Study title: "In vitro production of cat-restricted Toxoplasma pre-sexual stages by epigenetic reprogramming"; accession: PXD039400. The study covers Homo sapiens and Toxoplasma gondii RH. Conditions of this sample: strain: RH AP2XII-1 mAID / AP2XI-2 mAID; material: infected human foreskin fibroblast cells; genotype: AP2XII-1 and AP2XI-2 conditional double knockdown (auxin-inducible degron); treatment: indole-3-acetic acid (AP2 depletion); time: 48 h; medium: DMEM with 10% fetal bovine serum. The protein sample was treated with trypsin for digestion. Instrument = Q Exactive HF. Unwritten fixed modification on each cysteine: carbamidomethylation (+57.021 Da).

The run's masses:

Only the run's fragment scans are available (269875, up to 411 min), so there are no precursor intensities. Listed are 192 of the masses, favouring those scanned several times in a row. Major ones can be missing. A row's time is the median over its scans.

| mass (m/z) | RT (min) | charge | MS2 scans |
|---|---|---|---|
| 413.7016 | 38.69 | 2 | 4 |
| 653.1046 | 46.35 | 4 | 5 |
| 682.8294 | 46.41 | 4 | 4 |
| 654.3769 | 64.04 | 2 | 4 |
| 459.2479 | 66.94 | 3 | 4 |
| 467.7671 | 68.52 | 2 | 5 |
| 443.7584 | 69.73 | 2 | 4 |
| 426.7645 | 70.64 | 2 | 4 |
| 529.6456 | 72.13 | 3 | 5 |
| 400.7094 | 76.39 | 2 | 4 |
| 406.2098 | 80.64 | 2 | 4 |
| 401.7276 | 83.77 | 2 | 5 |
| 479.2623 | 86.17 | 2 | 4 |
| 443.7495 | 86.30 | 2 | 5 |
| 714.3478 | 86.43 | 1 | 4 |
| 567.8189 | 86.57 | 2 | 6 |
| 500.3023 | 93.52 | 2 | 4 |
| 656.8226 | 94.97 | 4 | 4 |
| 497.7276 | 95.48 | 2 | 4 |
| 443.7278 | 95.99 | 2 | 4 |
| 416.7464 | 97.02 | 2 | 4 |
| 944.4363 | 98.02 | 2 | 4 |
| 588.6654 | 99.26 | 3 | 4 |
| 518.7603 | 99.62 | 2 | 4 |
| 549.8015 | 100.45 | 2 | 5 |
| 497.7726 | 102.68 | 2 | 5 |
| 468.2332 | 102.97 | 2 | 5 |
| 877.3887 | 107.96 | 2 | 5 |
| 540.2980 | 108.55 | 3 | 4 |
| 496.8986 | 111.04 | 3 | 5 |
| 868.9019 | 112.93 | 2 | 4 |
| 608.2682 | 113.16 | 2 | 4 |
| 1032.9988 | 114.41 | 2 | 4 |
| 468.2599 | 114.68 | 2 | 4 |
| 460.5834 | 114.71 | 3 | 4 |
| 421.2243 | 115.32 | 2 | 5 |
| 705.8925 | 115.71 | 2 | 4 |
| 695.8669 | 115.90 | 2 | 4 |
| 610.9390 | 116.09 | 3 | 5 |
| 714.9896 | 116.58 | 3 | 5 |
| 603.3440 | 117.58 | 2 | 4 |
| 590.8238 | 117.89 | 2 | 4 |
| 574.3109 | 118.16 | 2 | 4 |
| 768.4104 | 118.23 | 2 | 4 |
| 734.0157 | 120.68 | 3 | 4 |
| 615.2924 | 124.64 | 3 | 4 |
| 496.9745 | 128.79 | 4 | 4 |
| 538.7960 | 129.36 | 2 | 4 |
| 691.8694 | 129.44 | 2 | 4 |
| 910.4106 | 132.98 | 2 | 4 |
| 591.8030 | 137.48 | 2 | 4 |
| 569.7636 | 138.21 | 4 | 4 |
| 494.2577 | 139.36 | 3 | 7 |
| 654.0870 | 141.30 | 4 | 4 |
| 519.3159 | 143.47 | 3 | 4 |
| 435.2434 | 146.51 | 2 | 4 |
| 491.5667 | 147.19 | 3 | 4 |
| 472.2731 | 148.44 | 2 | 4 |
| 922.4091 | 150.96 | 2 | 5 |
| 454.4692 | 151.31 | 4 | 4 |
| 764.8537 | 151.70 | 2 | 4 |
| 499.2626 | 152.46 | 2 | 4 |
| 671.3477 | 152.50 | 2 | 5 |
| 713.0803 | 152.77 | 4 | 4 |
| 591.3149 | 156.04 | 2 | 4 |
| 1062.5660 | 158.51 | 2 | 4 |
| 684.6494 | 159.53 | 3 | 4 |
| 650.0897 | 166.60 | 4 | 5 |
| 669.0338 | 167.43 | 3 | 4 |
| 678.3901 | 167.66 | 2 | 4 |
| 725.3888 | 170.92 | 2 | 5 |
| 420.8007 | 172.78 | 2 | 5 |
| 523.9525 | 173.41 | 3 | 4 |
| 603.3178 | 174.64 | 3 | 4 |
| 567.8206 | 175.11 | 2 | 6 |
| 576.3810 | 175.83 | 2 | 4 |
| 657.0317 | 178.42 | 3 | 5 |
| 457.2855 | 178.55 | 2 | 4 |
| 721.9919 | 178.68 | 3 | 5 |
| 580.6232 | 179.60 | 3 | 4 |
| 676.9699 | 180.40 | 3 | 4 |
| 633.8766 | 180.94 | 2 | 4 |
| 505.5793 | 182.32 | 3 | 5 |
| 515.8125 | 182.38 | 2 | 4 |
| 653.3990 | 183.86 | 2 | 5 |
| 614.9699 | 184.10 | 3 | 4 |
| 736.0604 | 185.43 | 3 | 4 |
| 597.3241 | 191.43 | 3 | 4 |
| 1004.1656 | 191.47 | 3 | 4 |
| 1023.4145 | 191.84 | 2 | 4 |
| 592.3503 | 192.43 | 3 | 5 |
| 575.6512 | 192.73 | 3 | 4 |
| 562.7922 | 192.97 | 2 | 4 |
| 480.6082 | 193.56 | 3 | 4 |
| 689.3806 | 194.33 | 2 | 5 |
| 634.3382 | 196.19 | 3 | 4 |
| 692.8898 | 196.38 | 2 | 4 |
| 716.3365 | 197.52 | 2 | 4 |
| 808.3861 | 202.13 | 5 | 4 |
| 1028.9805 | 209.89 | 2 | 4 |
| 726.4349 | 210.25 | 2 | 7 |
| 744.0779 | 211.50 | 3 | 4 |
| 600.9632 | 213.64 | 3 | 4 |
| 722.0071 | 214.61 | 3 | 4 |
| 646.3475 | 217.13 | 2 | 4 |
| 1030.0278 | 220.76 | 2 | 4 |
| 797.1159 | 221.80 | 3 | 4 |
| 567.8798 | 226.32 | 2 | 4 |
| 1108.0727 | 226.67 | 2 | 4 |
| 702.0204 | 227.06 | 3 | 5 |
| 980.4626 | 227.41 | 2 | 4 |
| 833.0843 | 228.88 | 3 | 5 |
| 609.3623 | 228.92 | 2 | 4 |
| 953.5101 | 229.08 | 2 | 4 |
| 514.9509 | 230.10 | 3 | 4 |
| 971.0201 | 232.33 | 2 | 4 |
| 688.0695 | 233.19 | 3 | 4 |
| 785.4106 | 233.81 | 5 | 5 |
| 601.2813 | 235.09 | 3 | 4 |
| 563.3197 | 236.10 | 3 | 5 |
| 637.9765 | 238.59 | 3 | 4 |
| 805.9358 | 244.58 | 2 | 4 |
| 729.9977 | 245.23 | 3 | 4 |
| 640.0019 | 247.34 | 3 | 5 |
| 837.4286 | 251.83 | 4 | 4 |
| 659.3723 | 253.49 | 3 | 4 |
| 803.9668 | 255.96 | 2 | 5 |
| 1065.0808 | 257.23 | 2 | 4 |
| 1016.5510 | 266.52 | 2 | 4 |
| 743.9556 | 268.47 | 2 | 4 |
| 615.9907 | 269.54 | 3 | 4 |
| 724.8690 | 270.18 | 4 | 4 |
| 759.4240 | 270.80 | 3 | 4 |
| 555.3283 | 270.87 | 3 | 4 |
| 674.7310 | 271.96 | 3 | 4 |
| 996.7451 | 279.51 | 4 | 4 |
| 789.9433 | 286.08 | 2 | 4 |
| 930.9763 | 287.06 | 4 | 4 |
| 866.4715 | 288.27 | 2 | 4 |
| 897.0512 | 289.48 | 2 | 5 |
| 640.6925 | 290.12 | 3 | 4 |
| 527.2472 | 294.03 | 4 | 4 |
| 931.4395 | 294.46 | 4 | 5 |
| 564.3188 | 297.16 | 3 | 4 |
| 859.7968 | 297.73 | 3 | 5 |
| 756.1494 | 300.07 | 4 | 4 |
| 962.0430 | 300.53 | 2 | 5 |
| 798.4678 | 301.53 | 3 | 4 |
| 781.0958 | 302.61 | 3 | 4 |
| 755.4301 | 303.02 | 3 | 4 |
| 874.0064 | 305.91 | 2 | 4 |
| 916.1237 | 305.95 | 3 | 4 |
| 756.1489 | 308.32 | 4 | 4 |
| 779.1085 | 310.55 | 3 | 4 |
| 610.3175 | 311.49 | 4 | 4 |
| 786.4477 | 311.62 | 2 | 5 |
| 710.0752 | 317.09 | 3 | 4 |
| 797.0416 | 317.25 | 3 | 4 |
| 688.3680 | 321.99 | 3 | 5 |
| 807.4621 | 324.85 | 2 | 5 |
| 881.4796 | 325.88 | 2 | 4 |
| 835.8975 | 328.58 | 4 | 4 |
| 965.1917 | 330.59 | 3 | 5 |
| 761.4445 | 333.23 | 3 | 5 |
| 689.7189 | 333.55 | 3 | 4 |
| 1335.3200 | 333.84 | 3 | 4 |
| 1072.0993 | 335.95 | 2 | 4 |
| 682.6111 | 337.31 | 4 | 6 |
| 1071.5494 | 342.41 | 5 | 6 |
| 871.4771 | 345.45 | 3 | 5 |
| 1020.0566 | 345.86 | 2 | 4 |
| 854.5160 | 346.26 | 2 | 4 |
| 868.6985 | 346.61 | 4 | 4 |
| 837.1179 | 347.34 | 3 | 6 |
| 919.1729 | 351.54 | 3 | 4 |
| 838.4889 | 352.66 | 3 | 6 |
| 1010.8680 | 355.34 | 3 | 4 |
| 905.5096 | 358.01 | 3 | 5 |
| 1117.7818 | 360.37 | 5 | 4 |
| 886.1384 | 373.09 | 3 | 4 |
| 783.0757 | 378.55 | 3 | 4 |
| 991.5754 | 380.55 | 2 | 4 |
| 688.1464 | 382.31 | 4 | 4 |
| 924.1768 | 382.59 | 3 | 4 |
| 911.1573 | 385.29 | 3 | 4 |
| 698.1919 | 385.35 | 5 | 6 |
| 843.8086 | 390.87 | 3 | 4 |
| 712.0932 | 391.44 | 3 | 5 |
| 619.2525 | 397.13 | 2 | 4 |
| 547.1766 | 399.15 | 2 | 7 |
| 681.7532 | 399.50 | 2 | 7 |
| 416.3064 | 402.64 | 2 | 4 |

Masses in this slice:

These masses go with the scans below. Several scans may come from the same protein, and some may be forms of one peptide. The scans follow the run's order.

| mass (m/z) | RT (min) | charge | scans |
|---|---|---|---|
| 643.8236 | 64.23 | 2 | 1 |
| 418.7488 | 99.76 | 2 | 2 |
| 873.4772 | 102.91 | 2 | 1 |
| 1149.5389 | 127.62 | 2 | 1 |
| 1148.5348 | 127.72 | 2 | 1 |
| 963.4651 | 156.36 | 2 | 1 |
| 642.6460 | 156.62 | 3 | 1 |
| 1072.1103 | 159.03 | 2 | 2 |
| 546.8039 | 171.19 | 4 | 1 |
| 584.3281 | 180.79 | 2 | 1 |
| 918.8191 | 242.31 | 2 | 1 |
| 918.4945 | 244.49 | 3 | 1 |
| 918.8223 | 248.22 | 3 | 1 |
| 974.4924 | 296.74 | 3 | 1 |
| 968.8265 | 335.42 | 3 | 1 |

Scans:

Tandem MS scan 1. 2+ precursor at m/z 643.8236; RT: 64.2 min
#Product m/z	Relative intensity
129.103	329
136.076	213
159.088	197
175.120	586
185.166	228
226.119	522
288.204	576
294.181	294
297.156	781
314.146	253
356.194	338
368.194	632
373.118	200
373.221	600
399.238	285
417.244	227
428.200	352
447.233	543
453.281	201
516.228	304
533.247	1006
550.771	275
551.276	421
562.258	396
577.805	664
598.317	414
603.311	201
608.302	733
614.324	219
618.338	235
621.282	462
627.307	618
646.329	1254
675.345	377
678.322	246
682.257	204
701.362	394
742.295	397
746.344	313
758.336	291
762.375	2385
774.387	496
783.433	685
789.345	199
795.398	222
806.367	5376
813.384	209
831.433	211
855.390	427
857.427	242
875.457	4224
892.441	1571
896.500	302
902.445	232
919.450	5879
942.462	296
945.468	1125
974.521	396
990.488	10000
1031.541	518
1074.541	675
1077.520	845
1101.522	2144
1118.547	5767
ID: APQALCLCPTR, 0.99
Fragment annotation: y1 175.120, internal PQ 226.119, b3 297.156, y3-NH3 356.194, b4 368.194, y3 373.221, y4-NH3 516.228, y4 533.247, y9-H2O++ 550.771, y10++ 608.302, y5 646.329, y6-NH3 789.345, y6 806.367, y7 919.450, y8 990.488, y9-NH3 1101.522, y9 1118.547

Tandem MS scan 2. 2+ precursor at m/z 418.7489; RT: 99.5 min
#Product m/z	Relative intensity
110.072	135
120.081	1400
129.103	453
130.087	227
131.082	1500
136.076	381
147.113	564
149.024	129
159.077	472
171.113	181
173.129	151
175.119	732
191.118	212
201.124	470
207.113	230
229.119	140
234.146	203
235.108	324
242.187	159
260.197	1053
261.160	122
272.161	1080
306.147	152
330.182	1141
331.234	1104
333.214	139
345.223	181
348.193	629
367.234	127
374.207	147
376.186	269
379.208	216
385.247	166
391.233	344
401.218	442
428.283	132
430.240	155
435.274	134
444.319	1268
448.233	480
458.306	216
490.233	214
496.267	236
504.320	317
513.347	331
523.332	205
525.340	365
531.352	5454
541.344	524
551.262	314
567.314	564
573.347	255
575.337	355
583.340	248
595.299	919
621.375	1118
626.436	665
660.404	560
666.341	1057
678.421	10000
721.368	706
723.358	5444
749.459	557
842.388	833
ID: SAFSLALK, 0.99
Fragment annotation: immonium F 120.081, y1-H2O 129.103, y1-NH3 130.087, a2 131.082, y1 147.113, b2 159.077, internal SL-CO 173.129, internal SL 201.124, internal FS-CO 207.113, internal FS 235.108, y2-H2O 242.187, y2 260.197, internal SLA 272.161, b3 306.147, internal FSL-H2O 330.182, y3 331.234, internal FSL 348.193, internal SLAL 385.247, y4 444.319, y5 531.352, y6-H2O 660.404, y6 678.421, y7 749.459

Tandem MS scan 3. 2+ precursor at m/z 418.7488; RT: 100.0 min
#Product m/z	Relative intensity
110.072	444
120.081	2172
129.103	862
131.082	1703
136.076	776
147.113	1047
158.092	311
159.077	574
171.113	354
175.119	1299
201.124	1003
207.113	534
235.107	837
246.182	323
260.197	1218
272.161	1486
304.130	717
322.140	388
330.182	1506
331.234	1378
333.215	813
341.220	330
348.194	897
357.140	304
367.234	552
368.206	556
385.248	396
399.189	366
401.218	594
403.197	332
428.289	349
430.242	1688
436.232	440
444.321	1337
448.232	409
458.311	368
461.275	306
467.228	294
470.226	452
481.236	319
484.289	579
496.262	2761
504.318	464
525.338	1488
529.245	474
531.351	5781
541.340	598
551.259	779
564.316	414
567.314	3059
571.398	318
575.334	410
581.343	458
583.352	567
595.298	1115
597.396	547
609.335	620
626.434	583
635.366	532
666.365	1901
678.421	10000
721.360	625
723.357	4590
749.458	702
The same precursor as scan 2. Recurring here: scan 2's b2, y1, y2, y3, y4, y5, y6 and y7.
ID: SAFSLALK, 0.99
Fragment annotation: immonium F 120.081, y1-H2O 129.103, a2 131.082, y1 147.113, b2 159.077, y2 260.197, internal SLA 272.161, internal FSL-H2O 330.182, y3 331.234, internal FSL 348.194, internal SLAL 385.248, y4 444.321, y5 531.351, y6 678.421, y7 749.458

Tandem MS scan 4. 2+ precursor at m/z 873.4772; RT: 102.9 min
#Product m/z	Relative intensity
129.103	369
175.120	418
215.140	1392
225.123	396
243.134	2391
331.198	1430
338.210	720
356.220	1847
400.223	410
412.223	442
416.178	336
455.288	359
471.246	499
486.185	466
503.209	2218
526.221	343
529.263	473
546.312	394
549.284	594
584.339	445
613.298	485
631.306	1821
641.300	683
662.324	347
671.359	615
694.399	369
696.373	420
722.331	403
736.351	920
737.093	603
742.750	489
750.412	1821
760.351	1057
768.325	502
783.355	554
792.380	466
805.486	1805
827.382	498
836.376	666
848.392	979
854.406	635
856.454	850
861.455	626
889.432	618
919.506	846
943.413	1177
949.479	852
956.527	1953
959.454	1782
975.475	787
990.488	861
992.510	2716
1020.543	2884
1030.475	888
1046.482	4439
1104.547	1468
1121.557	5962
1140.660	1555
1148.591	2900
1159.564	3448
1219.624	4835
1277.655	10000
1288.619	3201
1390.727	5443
ID: ELLLGVENQGFSKPSK, 0.90
Fragment annotation: y1-H2O 129.103, a2 215.140, b2-H2O 225.123, b2 243.134, y3 331.198, b3-H2O 338.210, b3 356.220, y7 750.412, y8-NH3 861.455, y9-NH3 975.475, y9 992.510, y10-NH3 1104.547, y10 1121.557, y12 1277.655, y13 1390.727
Apparently also in the isolation window: ELLVELSAQEKPGESN, charge 2, m/z 871.94; its peaks: b4 455.288, y5 503.209, y6 631.306, y7 760.351, y10 1046.482, y11 1159.564

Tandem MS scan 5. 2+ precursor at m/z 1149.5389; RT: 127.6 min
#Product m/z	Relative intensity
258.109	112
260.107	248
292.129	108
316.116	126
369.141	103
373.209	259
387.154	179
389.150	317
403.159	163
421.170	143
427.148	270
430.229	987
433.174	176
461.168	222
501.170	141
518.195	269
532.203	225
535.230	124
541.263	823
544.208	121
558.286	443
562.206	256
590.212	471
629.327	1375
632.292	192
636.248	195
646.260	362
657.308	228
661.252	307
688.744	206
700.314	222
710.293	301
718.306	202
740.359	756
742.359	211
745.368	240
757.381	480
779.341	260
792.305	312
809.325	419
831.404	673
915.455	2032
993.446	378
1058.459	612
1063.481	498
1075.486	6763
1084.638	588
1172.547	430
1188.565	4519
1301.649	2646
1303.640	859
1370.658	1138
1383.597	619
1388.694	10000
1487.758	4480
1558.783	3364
ID: MQEEGYAVSLICGTQAQGPEK as its M+2 isotope, 0.99
Fragment annotation: internal QE 258.109, b2 260.107, internal GYA 292.129, internal EEG 316.116, internal QEE-H2O 369.141, y3 373.209, internal QEE 387.154, b3 389.150, internal EGYA 421.170, y4 430.229, b4-NH3 501.170, b4 518.195, y5-NH3 541.263, y5 558.286, y6 629.327, y7-NH3 740.359, y7 757.381, b7 809.325, y9 915.455, y10-NH3 1058.459, y10 1075.486, y11 1188.565, y12 1301.649, y13-H2O 1370.658, y13 1388.694, y14 1487.758, y15 1558.783

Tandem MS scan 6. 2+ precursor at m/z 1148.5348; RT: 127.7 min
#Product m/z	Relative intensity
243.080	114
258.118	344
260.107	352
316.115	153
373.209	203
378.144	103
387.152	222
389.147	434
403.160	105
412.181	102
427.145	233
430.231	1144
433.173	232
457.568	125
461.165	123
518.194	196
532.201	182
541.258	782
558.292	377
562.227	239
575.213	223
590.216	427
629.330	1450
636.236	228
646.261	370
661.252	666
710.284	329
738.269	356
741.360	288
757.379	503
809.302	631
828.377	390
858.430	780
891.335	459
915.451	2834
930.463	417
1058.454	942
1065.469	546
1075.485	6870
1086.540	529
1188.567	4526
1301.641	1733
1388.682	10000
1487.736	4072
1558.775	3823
ID: MQEEGYAVSLICGTQAQGPEK, 0.99
Fragment annotation: b2-NH3 243.080, b2 260.107, internal EEG 316.115, y3 373.209, internal QEE 387.152, b3 389.147, internal QGPE 412.181, y4 430.231, b4 518.194, y5-NH3 541.258, y5 558.292, b5 575.213, y6 629.330, a6 710.284, b6 738.269, y7 757.379, b7 809.302, y8 858.430, y9 915.451, y10-NH3 1058.454, y10 1075.485, y11 1188.567, y12 1301.641, y13 1388.682, y14 1487.736, y15 1558.775

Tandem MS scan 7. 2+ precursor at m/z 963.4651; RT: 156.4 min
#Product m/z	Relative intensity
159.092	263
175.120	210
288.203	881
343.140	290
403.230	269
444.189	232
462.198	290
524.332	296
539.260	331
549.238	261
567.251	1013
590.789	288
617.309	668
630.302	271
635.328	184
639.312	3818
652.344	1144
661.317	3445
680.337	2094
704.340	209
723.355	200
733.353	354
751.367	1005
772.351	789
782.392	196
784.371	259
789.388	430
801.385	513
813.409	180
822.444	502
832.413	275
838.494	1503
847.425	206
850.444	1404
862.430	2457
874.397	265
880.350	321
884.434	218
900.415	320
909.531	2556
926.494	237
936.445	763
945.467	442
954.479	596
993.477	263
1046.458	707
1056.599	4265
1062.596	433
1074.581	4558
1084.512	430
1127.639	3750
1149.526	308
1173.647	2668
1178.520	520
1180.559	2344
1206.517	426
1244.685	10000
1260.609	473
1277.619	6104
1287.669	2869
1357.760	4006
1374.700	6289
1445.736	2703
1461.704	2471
ID: YTSEASCAFASVQHLVR, 0.98
Fragment annotation: y1 175.120, y4 524.332, y11-H2O++ 635.328, y7 838.494, y8 909.531, y9 1056.599, y10 1127.639, y11 1287.669, y12 1374.700, y13 1445.736
Apparently also in the isolation window: GKEDHIAVLVGSVTDDIR, charge 2, m/z 962.51; its peaks: y2 288.203, y3 403.230, b5 567.251, b6 680.337, b8 850.444, y8 862.430, b10 1062.596, y10 1074.581, y11 1173.647, y12 1244.685

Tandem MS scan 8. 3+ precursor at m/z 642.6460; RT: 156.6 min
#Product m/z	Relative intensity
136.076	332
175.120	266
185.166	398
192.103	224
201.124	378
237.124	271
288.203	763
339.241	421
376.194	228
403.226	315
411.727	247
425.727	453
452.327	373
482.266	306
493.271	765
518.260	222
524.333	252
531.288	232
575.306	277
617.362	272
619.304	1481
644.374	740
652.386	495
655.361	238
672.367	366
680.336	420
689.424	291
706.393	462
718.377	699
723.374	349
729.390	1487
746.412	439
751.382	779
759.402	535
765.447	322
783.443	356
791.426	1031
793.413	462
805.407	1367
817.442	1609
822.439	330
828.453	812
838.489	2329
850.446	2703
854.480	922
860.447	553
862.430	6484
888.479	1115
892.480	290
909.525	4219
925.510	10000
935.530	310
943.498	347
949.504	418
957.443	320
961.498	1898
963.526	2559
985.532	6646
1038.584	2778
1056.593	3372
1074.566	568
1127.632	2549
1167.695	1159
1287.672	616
The same neutral mass as scan 7, at another charge and at about the same time. Recurring here: that scan's y1, y4, y7, y8, y9, y10 and y11.
ID: YTSEASCAFASVQHLVR, 0.99
Fragment annotation: immonium Y 136.076, y1 175.120, a2 237.124, y4 524.333, y5 652.386, y13++ 723.374, y7 838.489, y8 909.525, y9-H2O 1038.584, y9 1056.593, y10 1127.632, y11 1287.672
Apparently also in the isolation window: GKEDHIAVLVGSVTDDIR, charge 3, m/z 642.01; its peaks: y2 288.203, y4 518.260, y5 619.304, b6 680.336, y6 718.377, y7 805.407, b8 850.446, y8 862.430, y9 961.498, b9 963.526

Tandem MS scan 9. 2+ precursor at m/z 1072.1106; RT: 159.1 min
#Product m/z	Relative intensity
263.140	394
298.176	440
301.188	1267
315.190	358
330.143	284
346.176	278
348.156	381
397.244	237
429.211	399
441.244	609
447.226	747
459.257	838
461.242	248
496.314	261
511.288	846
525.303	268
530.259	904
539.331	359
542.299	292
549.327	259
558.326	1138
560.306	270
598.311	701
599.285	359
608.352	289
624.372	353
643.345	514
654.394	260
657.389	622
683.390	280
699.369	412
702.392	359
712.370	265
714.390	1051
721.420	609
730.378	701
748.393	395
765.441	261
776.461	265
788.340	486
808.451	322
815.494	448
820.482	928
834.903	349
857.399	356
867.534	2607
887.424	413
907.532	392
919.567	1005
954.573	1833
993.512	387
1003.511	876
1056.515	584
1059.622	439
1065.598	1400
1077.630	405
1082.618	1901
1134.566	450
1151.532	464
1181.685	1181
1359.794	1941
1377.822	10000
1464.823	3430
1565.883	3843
ID: VYTTLTSPVVQSPIVVGTPGK, 0.99
Fragment annotation: b2 263.140, internal SPI 298.176, y3 301.188, b3-H2O 346.176, internal SPIV 397.244, y5-H2O 441.244, b4-H2O 447.226, y5 459.257, internal PVVQS 511.288, y6 558.326, b5-H2O 560.306, y7 657.389, b7-H2O 748.393, y9 867.534, y10 954.573, y11-NH3 1065.598, y11 1082.618, y12 1181.685, y14-H2O 1359.794, y14 1377.822, y15 1464.823, y16 1565.883

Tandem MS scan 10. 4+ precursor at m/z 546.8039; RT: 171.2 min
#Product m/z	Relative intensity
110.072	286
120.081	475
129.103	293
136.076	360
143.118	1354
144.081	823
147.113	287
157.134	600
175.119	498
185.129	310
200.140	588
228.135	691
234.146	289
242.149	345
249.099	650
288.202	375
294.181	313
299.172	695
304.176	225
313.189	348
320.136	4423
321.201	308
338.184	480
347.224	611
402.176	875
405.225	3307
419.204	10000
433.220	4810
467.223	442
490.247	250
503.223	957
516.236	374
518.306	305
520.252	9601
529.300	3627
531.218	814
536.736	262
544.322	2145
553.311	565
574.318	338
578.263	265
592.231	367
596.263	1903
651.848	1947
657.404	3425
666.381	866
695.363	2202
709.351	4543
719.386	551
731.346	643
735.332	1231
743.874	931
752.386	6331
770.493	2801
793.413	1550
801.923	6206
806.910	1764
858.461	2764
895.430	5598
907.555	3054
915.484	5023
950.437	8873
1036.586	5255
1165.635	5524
ID: GIAINLVNSHEEHLLQQIR, 0.99
Fragment annotation: immonium H 110.072, a2 143.118, internal IA-CO 157.134, y1 175.119, internal IA 185.129, internal IN-CO 200.140, internal IN 228.135, b3 242.149, y2 288.202, internal AIN 299.172, y4 544.322, y9-H2O++ 574.318, y10++ 651.848, y5 657.404, y11++ 695.363, y12-NH3++ 743.874, y12++ 752.386, y6 770.493, y13-NH3++ 793.413, y13++ 801.923, y14++ 858.461, y7 907.555, y15++ 915.484, y8 1036.586, y9 1165.635

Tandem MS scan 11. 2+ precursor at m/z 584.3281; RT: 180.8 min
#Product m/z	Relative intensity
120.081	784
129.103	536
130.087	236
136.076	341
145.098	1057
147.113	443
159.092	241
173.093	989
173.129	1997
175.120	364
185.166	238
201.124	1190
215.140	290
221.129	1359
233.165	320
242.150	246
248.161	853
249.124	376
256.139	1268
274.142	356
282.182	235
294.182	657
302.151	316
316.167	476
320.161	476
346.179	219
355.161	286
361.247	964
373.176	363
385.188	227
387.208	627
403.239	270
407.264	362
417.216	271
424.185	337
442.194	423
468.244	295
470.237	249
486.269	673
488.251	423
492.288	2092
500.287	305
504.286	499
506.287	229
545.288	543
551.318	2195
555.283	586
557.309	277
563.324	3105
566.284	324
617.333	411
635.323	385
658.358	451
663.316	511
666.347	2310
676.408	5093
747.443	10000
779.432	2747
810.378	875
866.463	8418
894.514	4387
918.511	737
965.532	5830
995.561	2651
ID: TATFALAMLTK, 0.99
Fragment annotation: immonium F 120.081, y1-H2O 129.103, y1-NH3 130.087, a2 145.098, y1 147.113, b2 173.093, internal LT 215.140, internal TF-CO 221.129, y2 248.161, internal TF 249.124, b3 274.142, internal ATF-H2O 302.151, internal LAM 316.167, internal ATF 320.161, internal MLT 346.179, y3 361.247, internal ALAM 387.208, internal AMLT 417.216, y4 492.288, y5 563.324, b7-H2O 658.358, y6 676.408, y7 747.443, y8 894.514, y9 995.561
Apparently also in the isolation window: SLVSLDGSLFK, charge 2, m/z 583.33; its peaks: b2 201.124, y2 294.182, y3 407.264, y5 551.318, y6 666.347, y7 779.432, y8 866.463, y9 965.532

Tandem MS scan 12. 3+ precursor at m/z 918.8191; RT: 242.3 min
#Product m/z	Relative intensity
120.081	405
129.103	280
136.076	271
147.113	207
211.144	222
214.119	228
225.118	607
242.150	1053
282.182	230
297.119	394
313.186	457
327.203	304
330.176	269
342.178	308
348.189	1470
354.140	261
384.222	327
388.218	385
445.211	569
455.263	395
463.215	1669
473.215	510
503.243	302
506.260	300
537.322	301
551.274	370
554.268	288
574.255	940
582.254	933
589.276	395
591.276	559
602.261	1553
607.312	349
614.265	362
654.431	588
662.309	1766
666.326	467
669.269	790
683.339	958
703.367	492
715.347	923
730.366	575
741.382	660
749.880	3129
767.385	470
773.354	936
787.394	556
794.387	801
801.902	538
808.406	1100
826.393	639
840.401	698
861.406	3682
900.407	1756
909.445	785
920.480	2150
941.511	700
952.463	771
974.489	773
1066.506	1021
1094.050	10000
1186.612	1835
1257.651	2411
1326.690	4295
ID: IQAAALPLIFDRDENLIAQAQN[Deamidated]GSGK, 0.90
Fragment annotation: immonium F 120.081, y1-H2O 129.103, y1 147.113, internal AAA 214.119, b2 242.150, internal ALP 282.182, b3 313.186, internal AAAL 327.203, y4-H2O 330.176, internal QAAA 342.178, y4 348.189, b4 384.222, y5-H2O 445.211, b5 455.263, y5 463.215, y6-NH3 574.255, y6 591.276, y7 662.309, y8-NH3 773.354, y9 861.406, y10 974.489, y20++ 1094.050

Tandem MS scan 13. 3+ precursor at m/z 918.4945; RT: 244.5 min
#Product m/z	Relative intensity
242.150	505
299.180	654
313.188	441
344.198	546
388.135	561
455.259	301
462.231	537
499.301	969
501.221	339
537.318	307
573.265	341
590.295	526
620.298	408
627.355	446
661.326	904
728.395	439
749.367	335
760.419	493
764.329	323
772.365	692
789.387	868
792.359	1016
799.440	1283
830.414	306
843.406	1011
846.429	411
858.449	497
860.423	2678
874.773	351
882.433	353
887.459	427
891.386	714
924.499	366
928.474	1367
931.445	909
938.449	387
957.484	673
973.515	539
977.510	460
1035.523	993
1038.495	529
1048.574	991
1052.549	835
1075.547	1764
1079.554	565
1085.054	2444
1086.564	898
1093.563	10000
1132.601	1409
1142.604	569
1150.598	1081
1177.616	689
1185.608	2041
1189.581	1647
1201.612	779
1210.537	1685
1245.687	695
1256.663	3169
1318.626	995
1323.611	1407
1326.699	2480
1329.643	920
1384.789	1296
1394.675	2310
Against scan 12, the neutral mass is about 0.97 Da lighter. Recurring here: that scan's b2, b3 and b5. Shifted by that mass: that scan's y5 to 462.231, y6 to 590.295, y7 to 661.326, y9 to 860.423, y10 to 973.515.
ID: IQAAALPLIFDRDENLIAQAQNGSGK, 0.90
Fragment annotation: b2 242.150, b3 313.188, b5 455.259, y5 462.231, y6-NH3 573.265, y6 590.295, y7 661.326, y8-NH3 772.365, y8 789.387, y9-NH3 843.406, y9 860.423, y10 973.515, y20-NH3++ 1085.054, y20++ 1093.563, y24++ 1256.663

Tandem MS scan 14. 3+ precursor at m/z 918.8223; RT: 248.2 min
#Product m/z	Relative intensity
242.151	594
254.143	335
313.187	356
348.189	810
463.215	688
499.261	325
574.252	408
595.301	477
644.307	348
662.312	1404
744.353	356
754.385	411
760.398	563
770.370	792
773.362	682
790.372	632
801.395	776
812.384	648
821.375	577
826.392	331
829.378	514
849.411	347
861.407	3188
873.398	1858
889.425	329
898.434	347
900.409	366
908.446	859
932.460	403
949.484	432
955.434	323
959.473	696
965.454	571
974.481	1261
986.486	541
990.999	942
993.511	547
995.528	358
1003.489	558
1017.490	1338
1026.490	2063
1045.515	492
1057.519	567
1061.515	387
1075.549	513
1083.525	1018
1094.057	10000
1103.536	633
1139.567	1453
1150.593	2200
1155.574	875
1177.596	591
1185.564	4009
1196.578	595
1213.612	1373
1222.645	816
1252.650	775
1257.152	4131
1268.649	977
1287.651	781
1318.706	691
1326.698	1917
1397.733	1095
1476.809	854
The same precursor as scan 12, but 6 min later. Recurring here: scan 12's b2, b3, y4, y5, y7, y9, y10 and y20++.
ID: IQAAALPLIFDRDENLIAQAQN[Deamidated]GSGK, 0.98
Fragment annotation: b2 242.151, b3 313.187, y4 348.189, y5 463.215, y6-NH3 574.252, y7-H2O 644.307, y7 662.312, y8 790.372, y15++ 801.395, y9 861.407, y17++ 932.460, y10 974.481, y19++ 1045.515, y20++ 1094.057, y21++ 1150.593, y22-NH3++ 1177.596, y24++ 1257.152

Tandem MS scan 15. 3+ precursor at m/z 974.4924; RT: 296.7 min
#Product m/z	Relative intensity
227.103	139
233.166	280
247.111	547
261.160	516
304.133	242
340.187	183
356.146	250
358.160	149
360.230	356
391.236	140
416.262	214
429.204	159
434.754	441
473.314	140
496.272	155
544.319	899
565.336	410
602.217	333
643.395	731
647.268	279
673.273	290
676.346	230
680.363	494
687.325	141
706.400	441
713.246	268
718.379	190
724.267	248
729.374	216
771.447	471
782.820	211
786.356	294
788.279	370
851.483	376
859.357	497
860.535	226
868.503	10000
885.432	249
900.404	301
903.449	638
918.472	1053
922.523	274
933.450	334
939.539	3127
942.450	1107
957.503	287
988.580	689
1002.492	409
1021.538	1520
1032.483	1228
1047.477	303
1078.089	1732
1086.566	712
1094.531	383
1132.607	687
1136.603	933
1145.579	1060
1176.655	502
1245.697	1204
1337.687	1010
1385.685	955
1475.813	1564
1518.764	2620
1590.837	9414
ID: LFVLDEADELINFSNNM[Oxidation]APQVQQIR as its M+1 isotope, 0.90
Fragment annotation: a2 233.166, b2 261.160, internal LDE 358.160, b3 360.230, y3 416.262, y7++ 434.754, b4 473.314, y4 544.319, y5 643.395, y6 771.447, y7-NH3 851.483, y7 868.503, b8-H2O 885.432, b8 903.449, y8-NH3 922.523, y8 939.539, b9 1032.483, y9 1086.566, b10 1145.579, y12-CH4SO 1337.687

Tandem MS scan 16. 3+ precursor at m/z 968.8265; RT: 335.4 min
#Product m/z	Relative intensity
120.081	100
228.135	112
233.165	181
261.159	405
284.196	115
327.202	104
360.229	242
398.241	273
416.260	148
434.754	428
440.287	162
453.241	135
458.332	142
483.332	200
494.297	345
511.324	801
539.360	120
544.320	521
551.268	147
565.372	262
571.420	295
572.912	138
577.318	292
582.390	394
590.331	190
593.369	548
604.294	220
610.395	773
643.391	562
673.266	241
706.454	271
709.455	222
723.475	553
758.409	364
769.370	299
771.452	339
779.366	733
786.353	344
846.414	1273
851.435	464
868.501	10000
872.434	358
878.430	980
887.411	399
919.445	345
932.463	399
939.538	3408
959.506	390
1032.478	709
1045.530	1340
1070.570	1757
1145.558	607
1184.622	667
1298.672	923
ID: LFVLDEADELINFSNNMAPQVQQIR, 0.99
Fragment annotation: immonium F 120.081, internal IN 228.135, a2 233.165, b2 261.159, b3 360.229, y3 416.260, y7++ 434.754, y4 544.320, y5 643.391, y6 771.452, y7 868.501, y8 939.538, b9 1032.478, y9 1070.570, b10 1145.558, y10 1184.622, y11 1298.672

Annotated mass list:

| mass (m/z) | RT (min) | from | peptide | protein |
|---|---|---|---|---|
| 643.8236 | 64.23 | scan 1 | APQALCLCPTR | RNA helicase (B6KQ13) |
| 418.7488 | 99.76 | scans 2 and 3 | SAFSLALK | RNA helicase (B6KQ13) |
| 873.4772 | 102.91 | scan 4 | ELLLGVENQGFSKPSK | RNA helicase (B6KQ13) |
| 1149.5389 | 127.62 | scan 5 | MQEEGYAVSLICGTQAQGPEK as its M+2 isotope | RNA helicase (B6KQ13) |
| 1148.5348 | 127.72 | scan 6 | MQEEGYAVSLICGTQAQGPEK | RNA helicase (B6KQ13) |
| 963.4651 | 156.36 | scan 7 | YTSEASCAFASVQHLVR | MT-CYB |
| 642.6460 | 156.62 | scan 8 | YTSEASCAFASVQHLVR | MT-CYB |
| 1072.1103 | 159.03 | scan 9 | VYTTLTSPVVQSPIVVGTPGK | RNA helicase (B6KQ13) |
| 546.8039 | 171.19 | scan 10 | GIAINLVNSHEEHLLQQIR | RNA helicase (B6KQ13) |
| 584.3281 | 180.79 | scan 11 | TATFALAMLTK | RNA helicase (B6KQ13) |
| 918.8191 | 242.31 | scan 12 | IQAAALPLIFDRDENLIAQAQN[Deamidated]GSGK | RNA helicase (B6KQ13) |
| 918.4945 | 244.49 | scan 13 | IQAAALPLIFDRDENLIAQAQNGSGK | RNA helicase (B6KQ13) |
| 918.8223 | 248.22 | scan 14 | IQAAALPLIFDRDENLIAQAQN[Deamidated]GSGK | RNA helicase (B6KQ13) |
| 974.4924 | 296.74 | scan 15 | LFVLDEADELINFSNNM[Oxidation]APQVQQIR as its M+1 isotope | RNA helicase (B6KQ13) |
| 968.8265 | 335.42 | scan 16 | LFVLDEADELINFSNNMAPQVQQIR | RNA helicase (B6KQ13) |

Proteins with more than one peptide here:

- Scans 1, 2, 3, 4, 5, 6, 9, 10, 11, 12, 13, 14, 15 and 16: 9 peptides of RNA helicase (BN1205_051370, B6KQ13, Toxoplasma gondii). These scans cover residues 134-186, 193-203, 250-270, 287-311, 419-447 and 558-576 of its 602 residues.